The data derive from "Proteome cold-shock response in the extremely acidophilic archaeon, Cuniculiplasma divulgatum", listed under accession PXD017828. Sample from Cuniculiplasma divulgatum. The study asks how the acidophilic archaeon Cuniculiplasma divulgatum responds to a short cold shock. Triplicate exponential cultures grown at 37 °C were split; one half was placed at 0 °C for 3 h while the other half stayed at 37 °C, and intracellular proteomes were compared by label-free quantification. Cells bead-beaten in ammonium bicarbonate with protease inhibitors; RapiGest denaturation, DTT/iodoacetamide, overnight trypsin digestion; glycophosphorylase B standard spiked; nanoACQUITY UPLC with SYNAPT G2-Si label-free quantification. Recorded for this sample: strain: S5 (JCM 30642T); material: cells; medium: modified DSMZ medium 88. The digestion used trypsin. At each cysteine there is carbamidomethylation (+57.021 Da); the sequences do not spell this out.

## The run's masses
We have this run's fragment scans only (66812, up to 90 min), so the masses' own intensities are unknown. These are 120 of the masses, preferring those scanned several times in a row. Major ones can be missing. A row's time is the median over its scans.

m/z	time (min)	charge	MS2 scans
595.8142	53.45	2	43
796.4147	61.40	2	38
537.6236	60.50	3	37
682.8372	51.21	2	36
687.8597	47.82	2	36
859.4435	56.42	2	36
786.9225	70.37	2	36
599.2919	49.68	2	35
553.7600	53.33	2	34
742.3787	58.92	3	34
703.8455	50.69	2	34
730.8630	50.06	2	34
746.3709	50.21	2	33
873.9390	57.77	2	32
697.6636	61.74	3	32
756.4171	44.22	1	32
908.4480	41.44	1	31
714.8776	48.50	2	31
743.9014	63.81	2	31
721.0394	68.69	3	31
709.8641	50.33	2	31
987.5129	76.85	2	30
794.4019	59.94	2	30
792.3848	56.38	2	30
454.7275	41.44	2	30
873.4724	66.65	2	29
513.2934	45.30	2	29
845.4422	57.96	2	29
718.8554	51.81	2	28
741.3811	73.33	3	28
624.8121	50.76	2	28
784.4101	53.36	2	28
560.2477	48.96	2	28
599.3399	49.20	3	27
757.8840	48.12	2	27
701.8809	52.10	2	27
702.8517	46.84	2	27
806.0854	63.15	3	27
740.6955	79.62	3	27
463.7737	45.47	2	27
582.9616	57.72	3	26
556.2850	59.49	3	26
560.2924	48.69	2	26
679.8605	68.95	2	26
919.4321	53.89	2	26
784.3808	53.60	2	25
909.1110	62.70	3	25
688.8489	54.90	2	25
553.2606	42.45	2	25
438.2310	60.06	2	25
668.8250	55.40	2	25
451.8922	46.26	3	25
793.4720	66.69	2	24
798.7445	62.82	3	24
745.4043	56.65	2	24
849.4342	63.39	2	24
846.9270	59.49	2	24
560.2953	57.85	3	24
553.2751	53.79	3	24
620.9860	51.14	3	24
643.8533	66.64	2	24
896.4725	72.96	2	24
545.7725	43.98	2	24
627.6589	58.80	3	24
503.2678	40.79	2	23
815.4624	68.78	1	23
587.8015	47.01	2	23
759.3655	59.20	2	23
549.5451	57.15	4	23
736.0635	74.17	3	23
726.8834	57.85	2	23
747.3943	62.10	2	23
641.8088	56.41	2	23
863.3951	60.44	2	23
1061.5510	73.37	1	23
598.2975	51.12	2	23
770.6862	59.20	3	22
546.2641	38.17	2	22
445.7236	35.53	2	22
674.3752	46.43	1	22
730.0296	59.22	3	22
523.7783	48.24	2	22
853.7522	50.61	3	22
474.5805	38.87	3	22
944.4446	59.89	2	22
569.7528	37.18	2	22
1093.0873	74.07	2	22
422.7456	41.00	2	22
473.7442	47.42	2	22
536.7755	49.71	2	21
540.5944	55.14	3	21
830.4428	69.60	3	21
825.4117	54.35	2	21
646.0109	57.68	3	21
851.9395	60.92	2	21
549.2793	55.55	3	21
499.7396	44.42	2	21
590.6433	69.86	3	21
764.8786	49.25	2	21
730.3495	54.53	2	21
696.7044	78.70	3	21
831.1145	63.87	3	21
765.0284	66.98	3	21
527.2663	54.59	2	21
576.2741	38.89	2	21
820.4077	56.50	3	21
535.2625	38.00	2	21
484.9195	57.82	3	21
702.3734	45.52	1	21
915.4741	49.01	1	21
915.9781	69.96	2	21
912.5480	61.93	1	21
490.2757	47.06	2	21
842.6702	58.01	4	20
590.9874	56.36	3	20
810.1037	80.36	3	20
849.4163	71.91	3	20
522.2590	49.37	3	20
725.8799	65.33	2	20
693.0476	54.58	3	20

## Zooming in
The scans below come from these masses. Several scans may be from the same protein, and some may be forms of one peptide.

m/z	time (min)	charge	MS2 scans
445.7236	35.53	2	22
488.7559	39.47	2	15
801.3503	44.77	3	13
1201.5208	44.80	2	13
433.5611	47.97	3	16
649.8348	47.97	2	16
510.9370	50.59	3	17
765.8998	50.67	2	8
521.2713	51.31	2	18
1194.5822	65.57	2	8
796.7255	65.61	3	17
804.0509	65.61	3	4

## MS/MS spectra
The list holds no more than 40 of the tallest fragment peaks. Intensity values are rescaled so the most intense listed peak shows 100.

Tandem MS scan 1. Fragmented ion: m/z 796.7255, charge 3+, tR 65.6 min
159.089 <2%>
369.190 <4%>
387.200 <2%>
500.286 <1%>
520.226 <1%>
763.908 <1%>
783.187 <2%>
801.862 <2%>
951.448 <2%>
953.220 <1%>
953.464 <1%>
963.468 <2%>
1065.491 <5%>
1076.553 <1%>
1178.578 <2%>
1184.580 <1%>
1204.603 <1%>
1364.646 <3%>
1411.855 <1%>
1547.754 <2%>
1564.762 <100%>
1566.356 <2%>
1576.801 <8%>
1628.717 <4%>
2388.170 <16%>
Sequence: NMNLVGNDLNVQIQDNINTMK
Probability: 60%
Fragment ions:
m/z 963.47: y8
m/z 1076.55: y9 +I
m/z 1204.60: y10 +Q
m/z 1184.58: b11
m/z 953.46: b9-H2O
m/z 2388.17: parent

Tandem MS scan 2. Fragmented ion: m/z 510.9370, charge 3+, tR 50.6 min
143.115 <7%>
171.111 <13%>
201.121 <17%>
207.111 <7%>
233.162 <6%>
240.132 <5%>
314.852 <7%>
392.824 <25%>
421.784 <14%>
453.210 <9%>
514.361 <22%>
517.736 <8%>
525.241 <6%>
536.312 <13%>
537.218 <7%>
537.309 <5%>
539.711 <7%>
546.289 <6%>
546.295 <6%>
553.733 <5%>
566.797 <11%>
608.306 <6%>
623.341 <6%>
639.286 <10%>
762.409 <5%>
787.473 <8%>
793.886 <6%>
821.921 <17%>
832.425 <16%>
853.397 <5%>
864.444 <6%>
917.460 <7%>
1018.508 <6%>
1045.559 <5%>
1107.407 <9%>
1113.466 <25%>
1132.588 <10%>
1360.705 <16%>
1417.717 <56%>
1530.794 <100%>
Sequence: LGDLSEEKIEEIR
Probability: 99%
Fragment ions:
m/z 546.29: y4
m/z 787.47: y6 +KI
m/z 1045.56: y8 +EE
m/z 1132.59: y9 +S
m/z 566.80: y9++
m/z 623.34: y10++ +L
m/z 1360.71: y11 +D
m/z 1417.72: y12 +G
m/z 171.11: b2 +LG
m/z 143.12: a2

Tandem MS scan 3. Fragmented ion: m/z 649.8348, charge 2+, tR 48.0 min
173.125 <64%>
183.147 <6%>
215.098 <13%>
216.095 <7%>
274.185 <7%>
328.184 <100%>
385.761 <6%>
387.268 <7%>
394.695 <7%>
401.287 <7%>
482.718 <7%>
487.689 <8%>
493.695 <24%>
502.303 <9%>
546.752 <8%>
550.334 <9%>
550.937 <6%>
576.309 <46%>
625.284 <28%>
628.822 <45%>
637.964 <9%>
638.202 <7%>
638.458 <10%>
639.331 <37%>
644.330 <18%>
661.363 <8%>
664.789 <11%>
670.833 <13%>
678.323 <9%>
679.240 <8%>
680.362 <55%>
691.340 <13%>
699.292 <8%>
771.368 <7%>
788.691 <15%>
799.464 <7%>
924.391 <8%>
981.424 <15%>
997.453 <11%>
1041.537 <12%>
Sequence: EKTDFQYIVR
Probability: 90%
Fragment ions:
m/z 274.19: y2 +VR
m/z 387.27: y3 +I
m/z 550.33: y4 +Y
m/z 1041.54: y8
m/z 661.36: y5-NH3
m/z 576.31: y9-H2O++

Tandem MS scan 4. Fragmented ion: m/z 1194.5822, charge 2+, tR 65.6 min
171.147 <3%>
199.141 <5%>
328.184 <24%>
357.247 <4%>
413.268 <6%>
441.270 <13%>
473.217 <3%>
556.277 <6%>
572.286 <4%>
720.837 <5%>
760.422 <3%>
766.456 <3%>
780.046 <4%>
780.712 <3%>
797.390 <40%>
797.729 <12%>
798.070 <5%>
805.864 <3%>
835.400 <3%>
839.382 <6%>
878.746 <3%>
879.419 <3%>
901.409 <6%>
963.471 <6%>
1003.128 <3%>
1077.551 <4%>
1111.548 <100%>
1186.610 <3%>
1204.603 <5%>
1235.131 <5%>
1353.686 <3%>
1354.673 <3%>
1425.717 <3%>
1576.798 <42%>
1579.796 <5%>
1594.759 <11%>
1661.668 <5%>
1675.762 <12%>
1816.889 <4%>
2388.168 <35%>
Sequence: NMNLVGNDLNVQIQDNINTMK
Probability: 90%
Fragment ions:
m/z 835.40: y7
m/z 1204.60: y10 +QIQ
m/z 1816.89: y16
m/z 473.22: b4
m/z 572.29: b5 +V
m/z 1425.72: b13
m/z 2388.17: parent

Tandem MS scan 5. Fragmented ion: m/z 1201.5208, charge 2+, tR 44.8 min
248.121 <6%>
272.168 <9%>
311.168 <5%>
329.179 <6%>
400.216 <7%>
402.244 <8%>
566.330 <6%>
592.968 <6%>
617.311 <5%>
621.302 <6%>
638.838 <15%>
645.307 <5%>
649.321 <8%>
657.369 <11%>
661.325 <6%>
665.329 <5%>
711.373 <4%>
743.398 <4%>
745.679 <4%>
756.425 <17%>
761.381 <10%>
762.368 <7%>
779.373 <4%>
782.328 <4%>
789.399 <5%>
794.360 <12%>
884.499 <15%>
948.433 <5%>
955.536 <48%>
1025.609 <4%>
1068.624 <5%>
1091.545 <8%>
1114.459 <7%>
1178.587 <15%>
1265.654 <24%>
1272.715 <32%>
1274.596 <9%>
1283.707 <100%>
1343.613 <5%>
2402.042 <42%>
Sequence: VEDEPQESAEPENSEEVEKVE
Probability: 60%
Fragment ions:
m/z 948.43: y8
m/z 1114.46: b10
m/z 2402.04: parent

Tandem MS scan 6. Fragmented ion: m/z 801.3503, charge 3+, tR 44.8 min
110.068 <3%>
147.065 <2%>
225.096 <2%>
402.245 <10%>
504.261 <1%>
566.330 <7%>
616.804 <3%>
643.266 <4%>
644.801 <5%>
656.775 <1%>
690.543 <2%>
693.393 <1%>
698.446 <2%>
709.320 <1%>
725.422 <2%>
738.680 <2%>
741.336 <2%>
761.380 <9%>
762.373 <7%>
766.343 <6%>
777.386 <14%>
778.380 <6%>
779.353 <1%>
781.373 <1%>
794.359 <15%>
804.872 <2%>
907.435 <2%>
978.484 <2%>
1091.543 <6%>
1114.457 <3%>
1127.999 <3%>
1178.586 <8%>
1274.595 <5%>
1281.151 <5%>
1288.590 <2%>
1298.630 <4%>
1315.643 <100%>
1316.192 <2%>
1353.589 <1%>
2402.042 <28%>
Sequence: VEDEPQESAEPENSEEVEKVE
Probability: 60%
Fragment ions:
m/z 504.26: y4
m/z 1288.59: y11
m/z 644.80: y11++
m/z 709.32: y12++ +E
m/z 1114.46: b10
m/z 1128.00: b20++
m/z 779.35: y14-H2O++
m/z 2402.04: parent

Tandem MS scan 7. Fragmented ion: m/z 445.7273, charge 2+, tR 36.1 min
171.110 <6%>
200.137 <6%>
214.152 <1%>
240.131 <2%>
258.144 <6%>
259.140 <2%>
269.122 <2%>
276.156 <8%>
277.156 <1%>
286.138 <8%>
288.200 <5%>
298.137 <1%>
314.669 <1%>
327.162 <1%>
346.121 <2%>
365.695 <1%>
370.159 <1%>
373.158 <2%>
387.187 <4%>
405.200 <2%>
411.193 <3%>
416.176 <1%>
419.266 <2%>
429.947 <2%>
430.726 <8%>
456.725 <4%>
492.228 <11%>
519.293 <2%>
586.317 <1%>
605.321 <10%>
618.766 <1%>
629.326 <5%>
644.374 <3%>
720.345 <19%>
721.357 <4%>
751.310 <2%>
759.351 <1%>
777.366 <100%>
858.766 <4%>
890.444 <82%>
Relative to scan 2, the neutral mass is about 640.35 Da lighter. The peaks in common include that scan's b2. Shifted by that mass: scan 2's y8 to 405.20 (y3 here), y9 to 492.23 (y4 here), y11 to 720.35 (y6 here), y12 to 777.37 (y7 here).
Sequence: LGDLSEEK
Probability: 99%
Fragment ions:
m/z 276.16: y2 +EK
m/z 405.20: y3 +E
m/z 492.23: y4 +S
m/z 605.32: y5 +L
m/z 720.35: y6 +D
m/z 777.37: y7 +G
m/z 171.11: b2 +LG
m/z 286.14: b3 +D
m/z 387.19: y3-H2O
m/z 759.35: y7-H2O
m/z 258.14: a3

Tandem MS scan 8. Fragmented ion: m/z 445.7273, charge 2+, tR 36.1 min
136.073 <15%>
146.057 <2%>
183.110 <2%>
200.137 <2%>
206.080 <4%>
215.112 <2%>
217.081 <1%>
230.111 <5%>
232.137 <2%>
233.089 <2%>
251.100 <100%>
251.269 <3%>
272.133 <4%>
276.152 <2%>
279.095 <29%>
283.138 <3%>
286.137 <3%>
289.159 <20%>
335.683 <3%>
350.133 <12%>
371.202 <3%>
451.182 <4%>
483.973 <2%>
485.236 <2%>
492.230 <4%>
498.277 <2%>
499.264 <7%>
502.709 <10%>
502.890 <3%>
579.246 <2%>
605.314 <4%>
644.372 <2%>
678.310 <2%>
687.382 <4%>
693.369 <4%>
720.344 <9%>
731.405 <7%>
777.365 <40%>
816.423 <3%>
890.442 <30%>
Same precursor as scan 7 and at about the same time. The peaks in common include that scan's b3, y2, y4, y5, y6 and y7.
Sequence: LGDLSEEK
Probability: 99%
Fragment ions:
m/z 276.15: y2 +EK
m/z 492.23: y4 +SE
m/z 605.31: y5 +L
m/z 720.34: y6 +D
m/z 777.37: y7 +G
m/z 286.14: b3 +LGD
m/z 890.44: parent

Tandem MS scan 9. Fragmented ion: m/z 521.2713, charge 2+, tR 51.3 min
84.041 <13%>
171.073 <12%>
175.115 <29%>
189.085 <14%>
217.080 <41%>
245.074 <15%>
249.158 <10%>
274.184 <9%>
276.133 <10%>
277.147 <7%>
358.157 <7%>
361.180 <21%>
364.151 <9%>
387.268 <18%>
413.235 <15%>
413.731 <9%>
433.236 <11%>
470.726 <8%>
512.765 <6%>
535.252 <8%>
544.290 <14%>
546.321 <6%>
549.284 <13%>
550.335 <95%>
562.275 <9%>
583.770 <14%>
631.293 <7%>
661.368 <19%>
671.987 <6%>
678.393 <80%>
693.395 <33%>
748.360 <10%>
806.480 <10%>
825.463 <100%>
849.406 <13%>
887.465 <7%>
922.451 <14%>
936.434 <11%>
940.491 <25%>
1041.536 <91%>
Relative to scan 3, the neutral mass is about 257.13 Da lighter. Shared peaks include that scan's y2, y3 and y4.
Sequence: TDFQYIVR
Probability: 99%
Fragment ions:
m/z 274.18: y2 +VR
m/z 387.27: y3 +I
m/z 550.34: y4 +Y
m/z 678.39: y5 +Q
m/z 825.46: y6 +F
m/z 413.24: y6++
m/z 940.49: y7 +D
m/z 217.08: b2 +TD
m/z 364.15: b3 +F
m/z 661.37: y5-NH3
m/z 189.09: a2
m/z 1041.54: parent
m/z 276.13: int(FQ)

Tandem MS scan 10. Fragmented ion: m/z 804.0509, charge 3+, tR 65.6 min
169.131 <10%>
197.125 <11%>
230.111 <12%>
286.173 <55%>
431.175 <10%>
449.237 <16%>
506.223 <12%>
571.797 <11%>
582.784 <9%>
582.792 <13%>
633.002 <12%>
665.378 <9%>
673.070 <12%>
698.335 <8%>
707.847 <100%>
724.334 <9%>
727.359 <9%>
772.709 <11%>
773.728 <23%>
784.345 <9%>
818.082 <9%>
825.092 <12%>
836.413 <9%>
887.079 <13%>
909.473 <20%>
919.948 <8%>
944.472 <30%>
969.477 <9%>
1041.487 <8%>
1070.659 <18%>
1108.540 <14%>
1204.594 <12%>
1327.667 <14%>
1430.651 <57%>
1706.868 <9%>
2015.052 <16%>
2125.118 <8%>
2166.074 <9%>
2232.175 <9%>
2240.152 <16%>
Sequence: NMNLVGNDLNVQIQDNINTMK with a sodium ion in place of a proton (+21.982 Da); the site is not settled
Probability: 40%
Fragment ions:
m/z 1204.59: y10
m/z 919.95: y16++
m/z 969.48: y17++ +V
m/z 1430.65: b13-NH3

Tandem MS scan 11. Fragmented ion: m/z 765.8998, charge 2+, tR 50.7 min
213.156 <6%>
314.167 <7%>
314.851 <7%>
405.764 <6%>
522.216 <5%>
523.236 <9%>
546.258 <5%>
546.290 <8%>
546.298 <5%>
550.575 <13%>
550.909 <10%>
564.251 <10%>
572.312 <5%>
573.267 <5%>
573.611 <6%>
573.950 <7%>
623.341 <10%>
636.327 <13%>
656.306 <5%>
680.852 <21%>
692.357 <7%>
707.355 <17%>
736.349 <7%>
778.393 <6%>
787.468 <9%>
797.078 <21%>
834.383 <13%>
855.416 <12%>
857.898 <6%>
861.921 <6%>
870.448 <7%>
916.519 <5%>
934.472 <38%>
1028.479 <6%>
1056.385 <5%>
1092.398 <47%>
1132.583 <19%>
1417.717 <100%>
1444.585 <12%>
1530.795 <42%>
Same neutral mass as scan 2, in a different charge state and at about the same time. Recurring here: that scan's y4, y6, y9, y10++ and y12.
Sequence: LGDLSEEKIEEIR
Probability: 99%
Fragment ions:
m/z 546.29: y4
m/z 787.47: y6 +KI
m/z 916.52: y7 +E
m/z 1132.58: y9 +SE
m/z 623.34: y10++ +L
m/z 680.85: y11++ +D
m/z 1417.72: y12 +G
m/z 855.42: b8-NH3
m/z 1530.80: parent

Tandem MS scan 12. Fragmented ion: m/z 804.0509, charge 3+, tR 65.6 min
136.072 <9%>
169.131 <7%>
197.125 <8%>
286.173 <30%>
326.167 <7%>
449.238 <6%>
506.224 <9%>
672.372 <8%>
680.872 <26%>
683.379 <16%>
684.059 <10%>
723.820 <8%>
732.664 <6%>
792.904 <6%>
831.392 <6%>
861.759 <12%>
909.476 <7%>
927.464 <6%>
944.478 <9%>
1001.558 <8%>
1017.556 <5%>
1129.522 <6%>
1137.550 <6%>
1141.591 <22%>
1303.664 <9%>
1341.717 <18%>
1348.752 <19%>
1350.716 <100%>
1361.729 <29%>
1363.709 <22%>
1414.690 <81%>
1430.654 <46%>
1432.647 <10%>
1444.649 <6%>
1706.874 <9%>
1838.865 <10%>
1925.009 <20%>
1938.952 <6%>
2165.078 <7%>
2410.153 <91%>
Sequence: NMNLVGNDLNVQIQDNINTMK with a sodium ion in place of a proton (+21.982 Da) (unlocalised)
Probability: 25%
Competing matches: MNKGIATLCHGGGGGHSMAIEVVN (15%)
Fragment ions for the leading candidate:
m/z 1303.66: y11
m/z 1838.87: y16
m/z 2165.08: y19 +NLV
m/z 1430.65: b13-NH3
m/z 2410.15: parent

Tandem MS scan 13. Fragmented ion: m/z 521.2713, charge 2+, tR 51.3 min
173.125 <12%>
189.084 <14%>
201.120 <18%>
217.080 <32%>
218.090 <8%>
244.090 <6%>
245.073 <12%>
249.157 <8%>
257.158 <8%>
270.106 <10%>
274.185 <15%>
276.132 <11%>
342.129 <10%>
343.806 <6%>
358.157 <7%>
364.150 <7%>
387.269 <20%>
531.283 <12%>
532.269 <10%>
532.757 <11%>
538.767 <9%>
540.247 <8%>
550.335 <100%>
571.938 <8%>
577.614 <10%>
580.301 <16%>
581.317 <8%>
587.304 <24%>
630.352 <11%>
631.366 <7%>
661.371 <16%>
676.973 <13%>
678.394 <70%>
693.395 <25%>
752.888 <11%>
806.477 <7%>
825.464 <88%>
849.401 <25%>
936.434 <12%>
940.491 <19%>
The same precursor as scan 9 and at about the same time. The peaks in common include scan 9's b2, b3, y2, y3, y4, y5, y6 and y7.
Sequence: TDFQYIVR
Probability: 99%
Fragment ions:
m/z 274.19: y2 +VR
m/z 387.27: y3 +I
m/z 550.34: y4 +Y
m/z 678.39: y5 +Q
m/z 825.46: y6 +F
m/z 940.49: y7 +D
m/z 217.08: b2 +TD
m/z 364.15: b3 +F
m/z 257.16: y2-NH3
m/z 661.37: y5-NH3
m/z 849.40: b7-H2O
m/z 189.08: a2
m/z 276.13: int(FQ)

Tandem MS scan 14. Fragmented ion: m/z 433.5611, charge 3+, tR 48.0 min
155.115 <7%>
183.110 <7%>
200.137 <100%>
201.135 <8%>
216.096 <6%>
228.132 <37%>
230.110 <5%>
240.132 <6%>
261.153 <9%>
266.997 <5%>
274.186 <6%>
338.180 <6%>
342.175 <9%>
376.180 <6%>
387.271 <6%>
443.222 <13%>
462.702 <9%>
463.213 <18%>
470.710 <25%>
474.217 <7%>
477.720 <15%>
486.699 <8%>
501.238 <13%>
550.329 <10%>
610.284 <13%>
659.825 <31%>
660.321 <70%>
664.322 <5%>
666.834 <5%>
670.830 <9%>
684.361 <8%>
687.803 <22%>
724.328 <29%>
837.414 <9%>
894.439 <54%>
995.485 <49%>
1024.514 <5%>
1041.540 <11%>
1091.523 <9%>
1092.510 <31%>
Same neutral mass as scan 3, at another charge and at about the same time. Shared peaks include that scan's y2, y3, y4 and y8.
Sequence: EKTDFQYIVR
Probability: 90%
Fragment ions:
m/z 274.19: y2 +VR
m/z 387.27: y3 +I
m/z 550.33: y4 +Y
m/z 1041.54: y8
m/z 474.22: b4
m/z 1024.51: y8-NH3
m/z 240.13: b2-H2O

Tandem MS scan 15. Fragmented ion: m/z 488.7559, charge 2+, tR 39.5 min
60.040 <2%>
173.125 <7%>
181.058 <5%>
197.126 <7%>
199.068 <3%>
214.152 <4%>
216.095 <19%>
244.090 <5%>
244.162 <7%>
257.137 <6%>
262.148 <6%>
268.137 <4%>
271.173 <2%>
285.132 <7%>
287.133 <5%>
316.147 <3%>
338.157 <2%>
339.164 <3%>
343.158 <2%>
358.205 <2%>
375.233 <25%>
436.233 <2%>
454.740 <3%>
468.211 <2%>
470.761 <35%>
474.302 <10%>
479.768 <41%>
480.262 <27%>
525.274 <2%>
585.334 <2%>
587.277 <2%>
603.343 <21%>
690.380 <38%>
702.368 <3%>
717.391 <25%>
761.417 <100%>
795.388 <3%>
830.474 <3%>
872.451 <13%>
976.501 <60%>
Sequence: SQASLDSIR
Probability: 99%
Fragment ions:
m/z 375.23: y3 +SIR
m/z 603.34: y5 +LD
m/z 690.38: y6 +S
m/z 761.42: y7 +A
m/z 216.10: b2 +SQ
m/z 287.13: b3 +A
m/z 271.17: y2-NH3
m/z 358.21: y3-NH3
m/z 585.33: y5-H2O
m/z 872.45: y8-NH3
m/z 436.23: y8-H2O++
m/z 199.07: b2-NH3
m/z 976.50: parent
m/z 316.15: int(SLD)

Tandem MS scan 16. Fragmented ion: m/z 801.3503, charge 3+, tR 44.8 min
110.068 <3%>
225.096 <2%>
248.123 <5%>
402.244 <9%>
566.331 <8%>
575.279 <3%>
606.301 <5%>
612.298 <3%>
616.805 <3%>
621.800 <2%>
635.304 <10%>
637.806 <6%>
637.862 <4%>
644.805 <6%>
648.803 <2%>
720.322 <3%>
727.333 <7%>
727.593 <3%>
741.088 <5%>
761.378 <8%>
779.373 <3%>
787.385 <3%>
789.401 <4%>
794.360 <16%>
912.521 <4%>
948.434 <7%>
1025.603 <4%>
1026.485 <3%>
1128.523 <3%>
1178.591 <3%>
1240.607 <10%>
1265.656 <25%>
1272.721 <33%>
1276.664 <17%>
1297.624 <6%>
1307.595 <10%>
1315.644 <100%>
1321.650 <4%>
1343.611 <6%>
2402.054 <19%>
Sequence: VEDEPQESAEPENSEEVEKVE
Probability: 60%
Fragment ions:
m/z 948.43: y8
m/z 644.81: y11++ +PEN

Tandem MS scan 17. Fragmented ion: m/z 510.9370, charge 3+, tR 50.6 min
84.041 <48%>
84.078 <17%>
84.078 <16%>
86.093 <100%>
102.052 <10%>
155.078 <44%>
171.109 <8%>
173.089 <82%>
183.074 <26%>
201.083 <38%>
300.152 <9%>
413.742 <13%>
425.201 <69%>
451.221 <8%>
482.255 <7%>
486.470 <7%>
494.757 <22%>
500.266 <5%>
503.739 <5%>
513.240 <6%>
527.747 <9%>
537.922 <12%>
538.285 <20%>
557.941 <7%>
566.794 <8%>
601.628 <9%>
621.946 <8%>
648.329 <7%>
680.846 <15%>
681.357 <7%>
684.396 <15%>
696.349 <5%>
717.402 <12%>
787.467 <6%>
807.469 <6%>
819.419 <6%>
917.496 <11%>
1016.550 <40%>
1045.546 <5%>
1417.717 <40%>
Same precursor as scan 2 and at about the same time. Recurring here: scan 2's y6, y8, y9++ and y12.
Sequence: LGDLSEEKIEEIR
Probability: 90%
Fragment ions:
m/z 787.47: y6
m/z 1045.55: y8 +EE
m/z 566.79: y9++ +S
m/z 680.85: y11++ +DL
m/z 1417.72: y12 +G

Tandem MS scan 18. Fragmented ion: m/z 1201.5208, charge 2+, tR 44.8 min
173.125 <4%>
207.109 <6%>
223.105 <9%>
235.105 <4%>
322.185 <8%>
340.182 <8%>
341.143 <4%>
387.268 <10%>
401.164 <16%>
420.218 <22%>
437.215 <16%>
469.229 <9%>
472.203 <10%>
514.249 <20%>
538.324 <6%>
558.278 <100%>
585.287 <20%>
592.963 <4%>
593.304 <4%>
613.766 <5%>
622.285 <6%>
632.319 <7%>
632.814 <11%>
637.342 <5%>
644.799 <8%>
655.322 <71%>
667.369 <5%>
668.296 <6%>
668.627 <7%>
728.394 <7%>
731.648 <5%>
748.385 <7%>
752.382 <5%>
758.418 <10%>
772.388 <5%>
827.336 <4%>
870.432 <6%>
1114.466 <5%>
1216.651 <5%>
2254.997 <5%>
Sequence: VEDEPQESAEPENSEEVEKVE
Probability: 60%
Fragment ions:
m/z 644.80: y11++
m/z 827.34: b7
m/z 1114.47: b10 +SAE
m/z 2255.00: b20

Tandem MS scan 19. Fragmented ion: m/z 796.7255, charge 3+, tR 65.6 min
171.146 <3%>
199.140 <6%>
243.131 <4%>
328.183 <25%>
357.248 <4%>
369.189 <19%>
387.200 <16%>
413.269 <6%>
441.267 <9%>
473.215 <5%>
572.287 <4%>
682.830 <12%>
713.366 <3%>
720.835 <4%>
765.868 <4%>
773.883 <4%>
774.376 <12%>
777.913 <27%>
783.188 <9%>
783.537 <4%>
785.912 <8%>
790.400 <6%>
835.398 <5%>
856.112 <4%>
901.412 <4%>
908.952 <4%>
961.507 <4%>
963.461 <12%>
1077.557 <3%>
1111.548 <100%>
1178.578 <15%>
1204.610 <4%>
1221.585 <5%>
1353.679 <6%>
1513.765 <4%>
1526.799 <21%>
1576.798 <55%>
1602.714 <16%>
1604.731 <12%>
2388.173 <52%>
Same neutral mass as scan 4, in a different charge state and at about the same time. Shared peaks include that scan's b4, b5, y7 and y10.
Sequence: NMNLVGNDLNVQIQDNINTMK
Probability: 90%
Fragment ions:
m/z 835.40: y7
m/z 963.46: y8 +Q
m/z 1204.61: y10 +QI
m/z 908.95: y16++
m/z 473.22: b4
m/z 572.29: b5 +V
m/z 1513.77: y13-NH3
m/z 2388.17: parent

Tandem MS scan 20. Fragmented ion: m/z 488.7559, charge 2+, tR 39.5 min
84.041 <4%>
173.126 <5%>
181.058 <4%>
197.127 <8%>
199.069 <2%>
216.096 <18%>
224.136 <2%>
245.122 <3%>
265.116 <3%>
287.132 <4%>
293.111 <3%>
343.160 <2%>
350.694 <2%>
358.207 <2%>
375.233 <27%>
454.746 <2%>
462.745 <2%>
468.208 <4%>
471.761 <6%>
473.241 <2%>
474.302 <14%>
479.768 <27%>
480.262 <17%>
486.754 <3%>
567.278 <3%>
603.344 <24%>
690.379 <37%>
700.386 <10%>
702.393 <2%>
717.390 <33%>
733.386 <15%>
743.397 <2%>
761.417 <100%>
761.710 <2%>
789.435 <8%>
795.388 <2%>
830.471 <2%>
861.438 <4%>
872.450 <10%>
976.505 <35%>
The same precursor as scan 15 and at about the same time. Recurring here: scan 15's b2, b3, y3, y5, y6 and y7.
Sequence: SQASLDSIR
Probability: 99%
Fragment ions:
m/z 375.23: y3 +SIR
m/z 603.34: y5 +LD
m/z 690.38: y6 +S
m/z 761.42: y7 +A
m/z 216.10: b2 +SQ
m/z 287.13: b3 +A
m/z 358.21: y3-NH3
m/z 473.24: y4-NH3
m/z 743.40: y7-H2O
m/z 872.45: y8-NH3
m/z 199.07: b2-NH3
m/z 976.51: parent

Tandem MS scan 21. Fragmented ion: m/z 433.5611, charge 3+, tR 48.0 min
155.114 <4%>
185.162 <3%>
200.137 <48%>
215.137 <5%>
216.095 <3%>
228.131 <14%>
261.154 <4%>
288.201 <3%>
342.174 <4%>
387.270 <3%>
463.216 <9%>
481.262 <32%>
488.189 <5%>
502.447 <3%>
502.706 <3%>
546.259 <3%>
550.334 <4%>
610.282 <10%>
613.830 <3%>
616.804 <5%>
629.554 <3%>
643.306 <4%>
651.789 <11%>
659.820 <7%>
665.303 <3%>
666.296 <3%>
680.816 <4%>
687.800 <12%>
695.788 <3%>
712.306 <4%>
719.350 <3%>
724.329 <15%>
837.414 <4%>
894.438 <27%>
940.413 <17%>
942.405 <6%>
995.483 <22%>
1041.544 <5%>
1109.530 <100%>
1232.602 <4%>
Same precursor as scan 14 and at about the same time. Shared peaks include scan 14's y3, y4 and y8.
Sequence: EKTDFQYIVR
Probability: 90%
Fragment ions:
m/z 387.27: y3 +IVR
m/z 550.33: y4 +Y
m/z 1041.54: y8

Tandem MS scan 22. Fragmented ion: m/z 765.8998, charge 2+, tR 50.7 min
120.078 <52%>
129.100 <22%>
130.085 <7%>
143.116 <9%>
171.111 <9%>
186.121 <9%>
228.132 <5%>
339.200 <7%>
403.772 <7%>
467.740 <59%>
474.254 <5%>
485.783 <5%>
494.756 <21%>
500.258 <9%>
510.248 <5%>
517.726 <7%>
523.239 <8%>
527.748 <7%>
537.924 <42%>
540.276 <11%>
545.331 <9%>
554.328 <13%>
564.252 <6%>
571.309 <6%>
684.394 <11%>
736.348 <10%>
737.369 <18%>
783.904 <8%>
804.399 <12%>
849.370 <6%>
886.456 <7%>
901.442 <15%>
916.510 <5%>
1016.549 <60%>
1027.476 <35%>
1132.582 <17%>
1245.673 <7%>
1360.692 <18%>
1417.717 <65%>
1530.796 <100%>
The same precursor as scan 11 and at about the same time. The peaks in common include scan 11's y7, y9 and y12.
Sequence: LGDLSEEKIEEIR
Probability: 90%
Fragment ions:
m/z 916.51: y7
m/z 1132.58: y9 +SE
m/z 1245.67: y10 +L
m/z 1360.69: y11 +D
m/z 1417.72: y12 +G
m/z 171.11: b2 +LG
m/z 143.12: a2
m/z 1530.80: parent

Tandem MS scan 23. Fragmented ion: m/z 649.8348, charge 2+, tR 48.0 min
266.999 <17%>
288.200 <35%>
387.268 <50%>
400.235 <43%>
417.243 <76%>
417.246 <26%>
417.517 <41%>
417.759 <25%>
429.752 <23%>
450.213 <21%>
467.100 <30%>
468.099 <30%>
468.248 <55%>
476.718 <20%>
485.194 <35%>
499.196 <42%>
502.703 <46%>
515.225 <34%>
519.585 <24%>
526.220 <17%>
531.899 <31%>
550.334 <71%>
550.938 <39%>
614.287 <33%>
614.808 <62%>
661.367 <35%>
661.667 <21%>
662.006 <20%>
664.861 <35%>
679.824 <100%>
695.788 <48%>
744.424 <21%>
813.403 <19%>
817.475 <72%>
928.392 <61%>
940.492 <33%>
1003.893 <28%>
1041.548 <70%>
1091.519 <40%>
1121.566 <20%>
Same precursor as scan 3 and at about the same time. The peaks in common include that scan's y3, y4 and y8.
Sequence: EKTDFQYIVR
Probability: 90%
Fragment ions:
m/z 387.27: y3 +IVR
m/z 550.33: y4 +Y
m/z 940.49: y7 +DFQ
m/z 1041.55: y8 +T
m/z 661.37: y5-NH3

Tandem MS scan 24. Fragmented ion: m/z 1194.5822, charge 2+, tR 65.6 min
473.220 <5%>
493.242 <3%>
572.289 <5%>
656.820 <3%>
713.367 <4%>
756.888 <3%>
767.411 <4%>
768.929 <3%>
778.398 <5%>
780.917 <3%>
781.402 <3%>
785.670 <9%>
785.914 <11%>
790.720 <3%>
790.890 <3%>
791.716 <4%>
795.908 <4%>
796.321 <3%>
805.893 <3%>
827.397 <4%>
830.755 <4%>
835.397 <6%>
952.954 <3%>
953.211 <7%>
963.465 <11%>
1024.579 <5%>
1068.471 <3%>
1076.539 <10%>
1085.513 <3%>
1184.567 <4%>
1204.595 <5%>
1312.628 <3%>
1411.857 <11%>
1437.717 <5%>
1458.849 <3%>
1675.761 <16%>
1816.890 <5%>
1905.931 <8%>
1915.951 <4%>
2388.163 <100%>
Same precursor as scan 4 and at about the same time. Recurring here: that scan's b4, b5, y7, y10 and y16.
Sequence: NMNLVGNDLNVQIQDNINTMK
Probability: 90%
Fragment ions:
m/z 493.24: y4
m/z 835.40: y7 +DNI
m/z 963.47: y8 +Q
m/z 1076.54: y9 +I
m/z 1204.60: y10 +Q
m/z 1816.89: y16
m/z 1915.95: y17 +V
m/z 473.22: b4
m/z 572.29: b5 +V
m/z 1085.51: b10
m/z 1184.57: b11 +V
m/z 1312.63: b12 +Q
m/z 756.89: y13-H2O++
m/z 1068.47: b10-NH3
m/z 2388.16: parent

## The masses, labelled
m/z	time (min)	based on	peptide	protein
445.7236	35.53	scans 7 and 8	LGDLSEEK	rps13
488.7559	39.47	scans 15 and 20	SQASLDSIR	rps4
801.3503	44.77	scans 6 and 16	VEDEPQESAEPENSEEVEKVE (uncertain)	rps4, if the peptide is right
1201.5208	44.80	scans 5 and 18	VEDEPQESAEPENSEEVEKVE (uncertain)	rps4, if the peptide is right
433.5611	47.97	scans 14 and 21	EKTDFQYIVR	rps13
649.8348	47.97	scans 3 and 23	EKTDFQYIVR	rps13
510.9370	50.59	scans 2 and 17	LGDLSEEKIEEIR	rps13
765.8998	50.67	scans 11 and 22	LGDLSEEKIEEIR	rps13
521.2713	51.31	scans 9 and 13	TDFQYIVR	rps13
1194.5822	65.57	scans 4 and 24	NMNLVGNDLNVQIQDNINTMK	rps13
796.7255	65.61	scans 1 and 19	NMNLVGNDLNVQIQDNINTMK	rps13
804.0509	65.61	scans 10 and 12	NMNLVGNDLNVQIQDNINTMK + a sodium ion in place of a proton (+21.982 Da) (site open) (only a guess)	rps13, if the peptide is right

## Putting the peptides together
- Scans 2, 3, 4, 7, 8, 9, 11, 13, 14, 17, 19, 21, 22, 23 and 24: 5 peptides of Small ribosomal subunit protein uS13 (rps13, A0A1N5VTS0). These scans cover residues 6-15, 57-69 and 96-116 of its 154 residues. Scans 1, 10 and 12 may belong here too.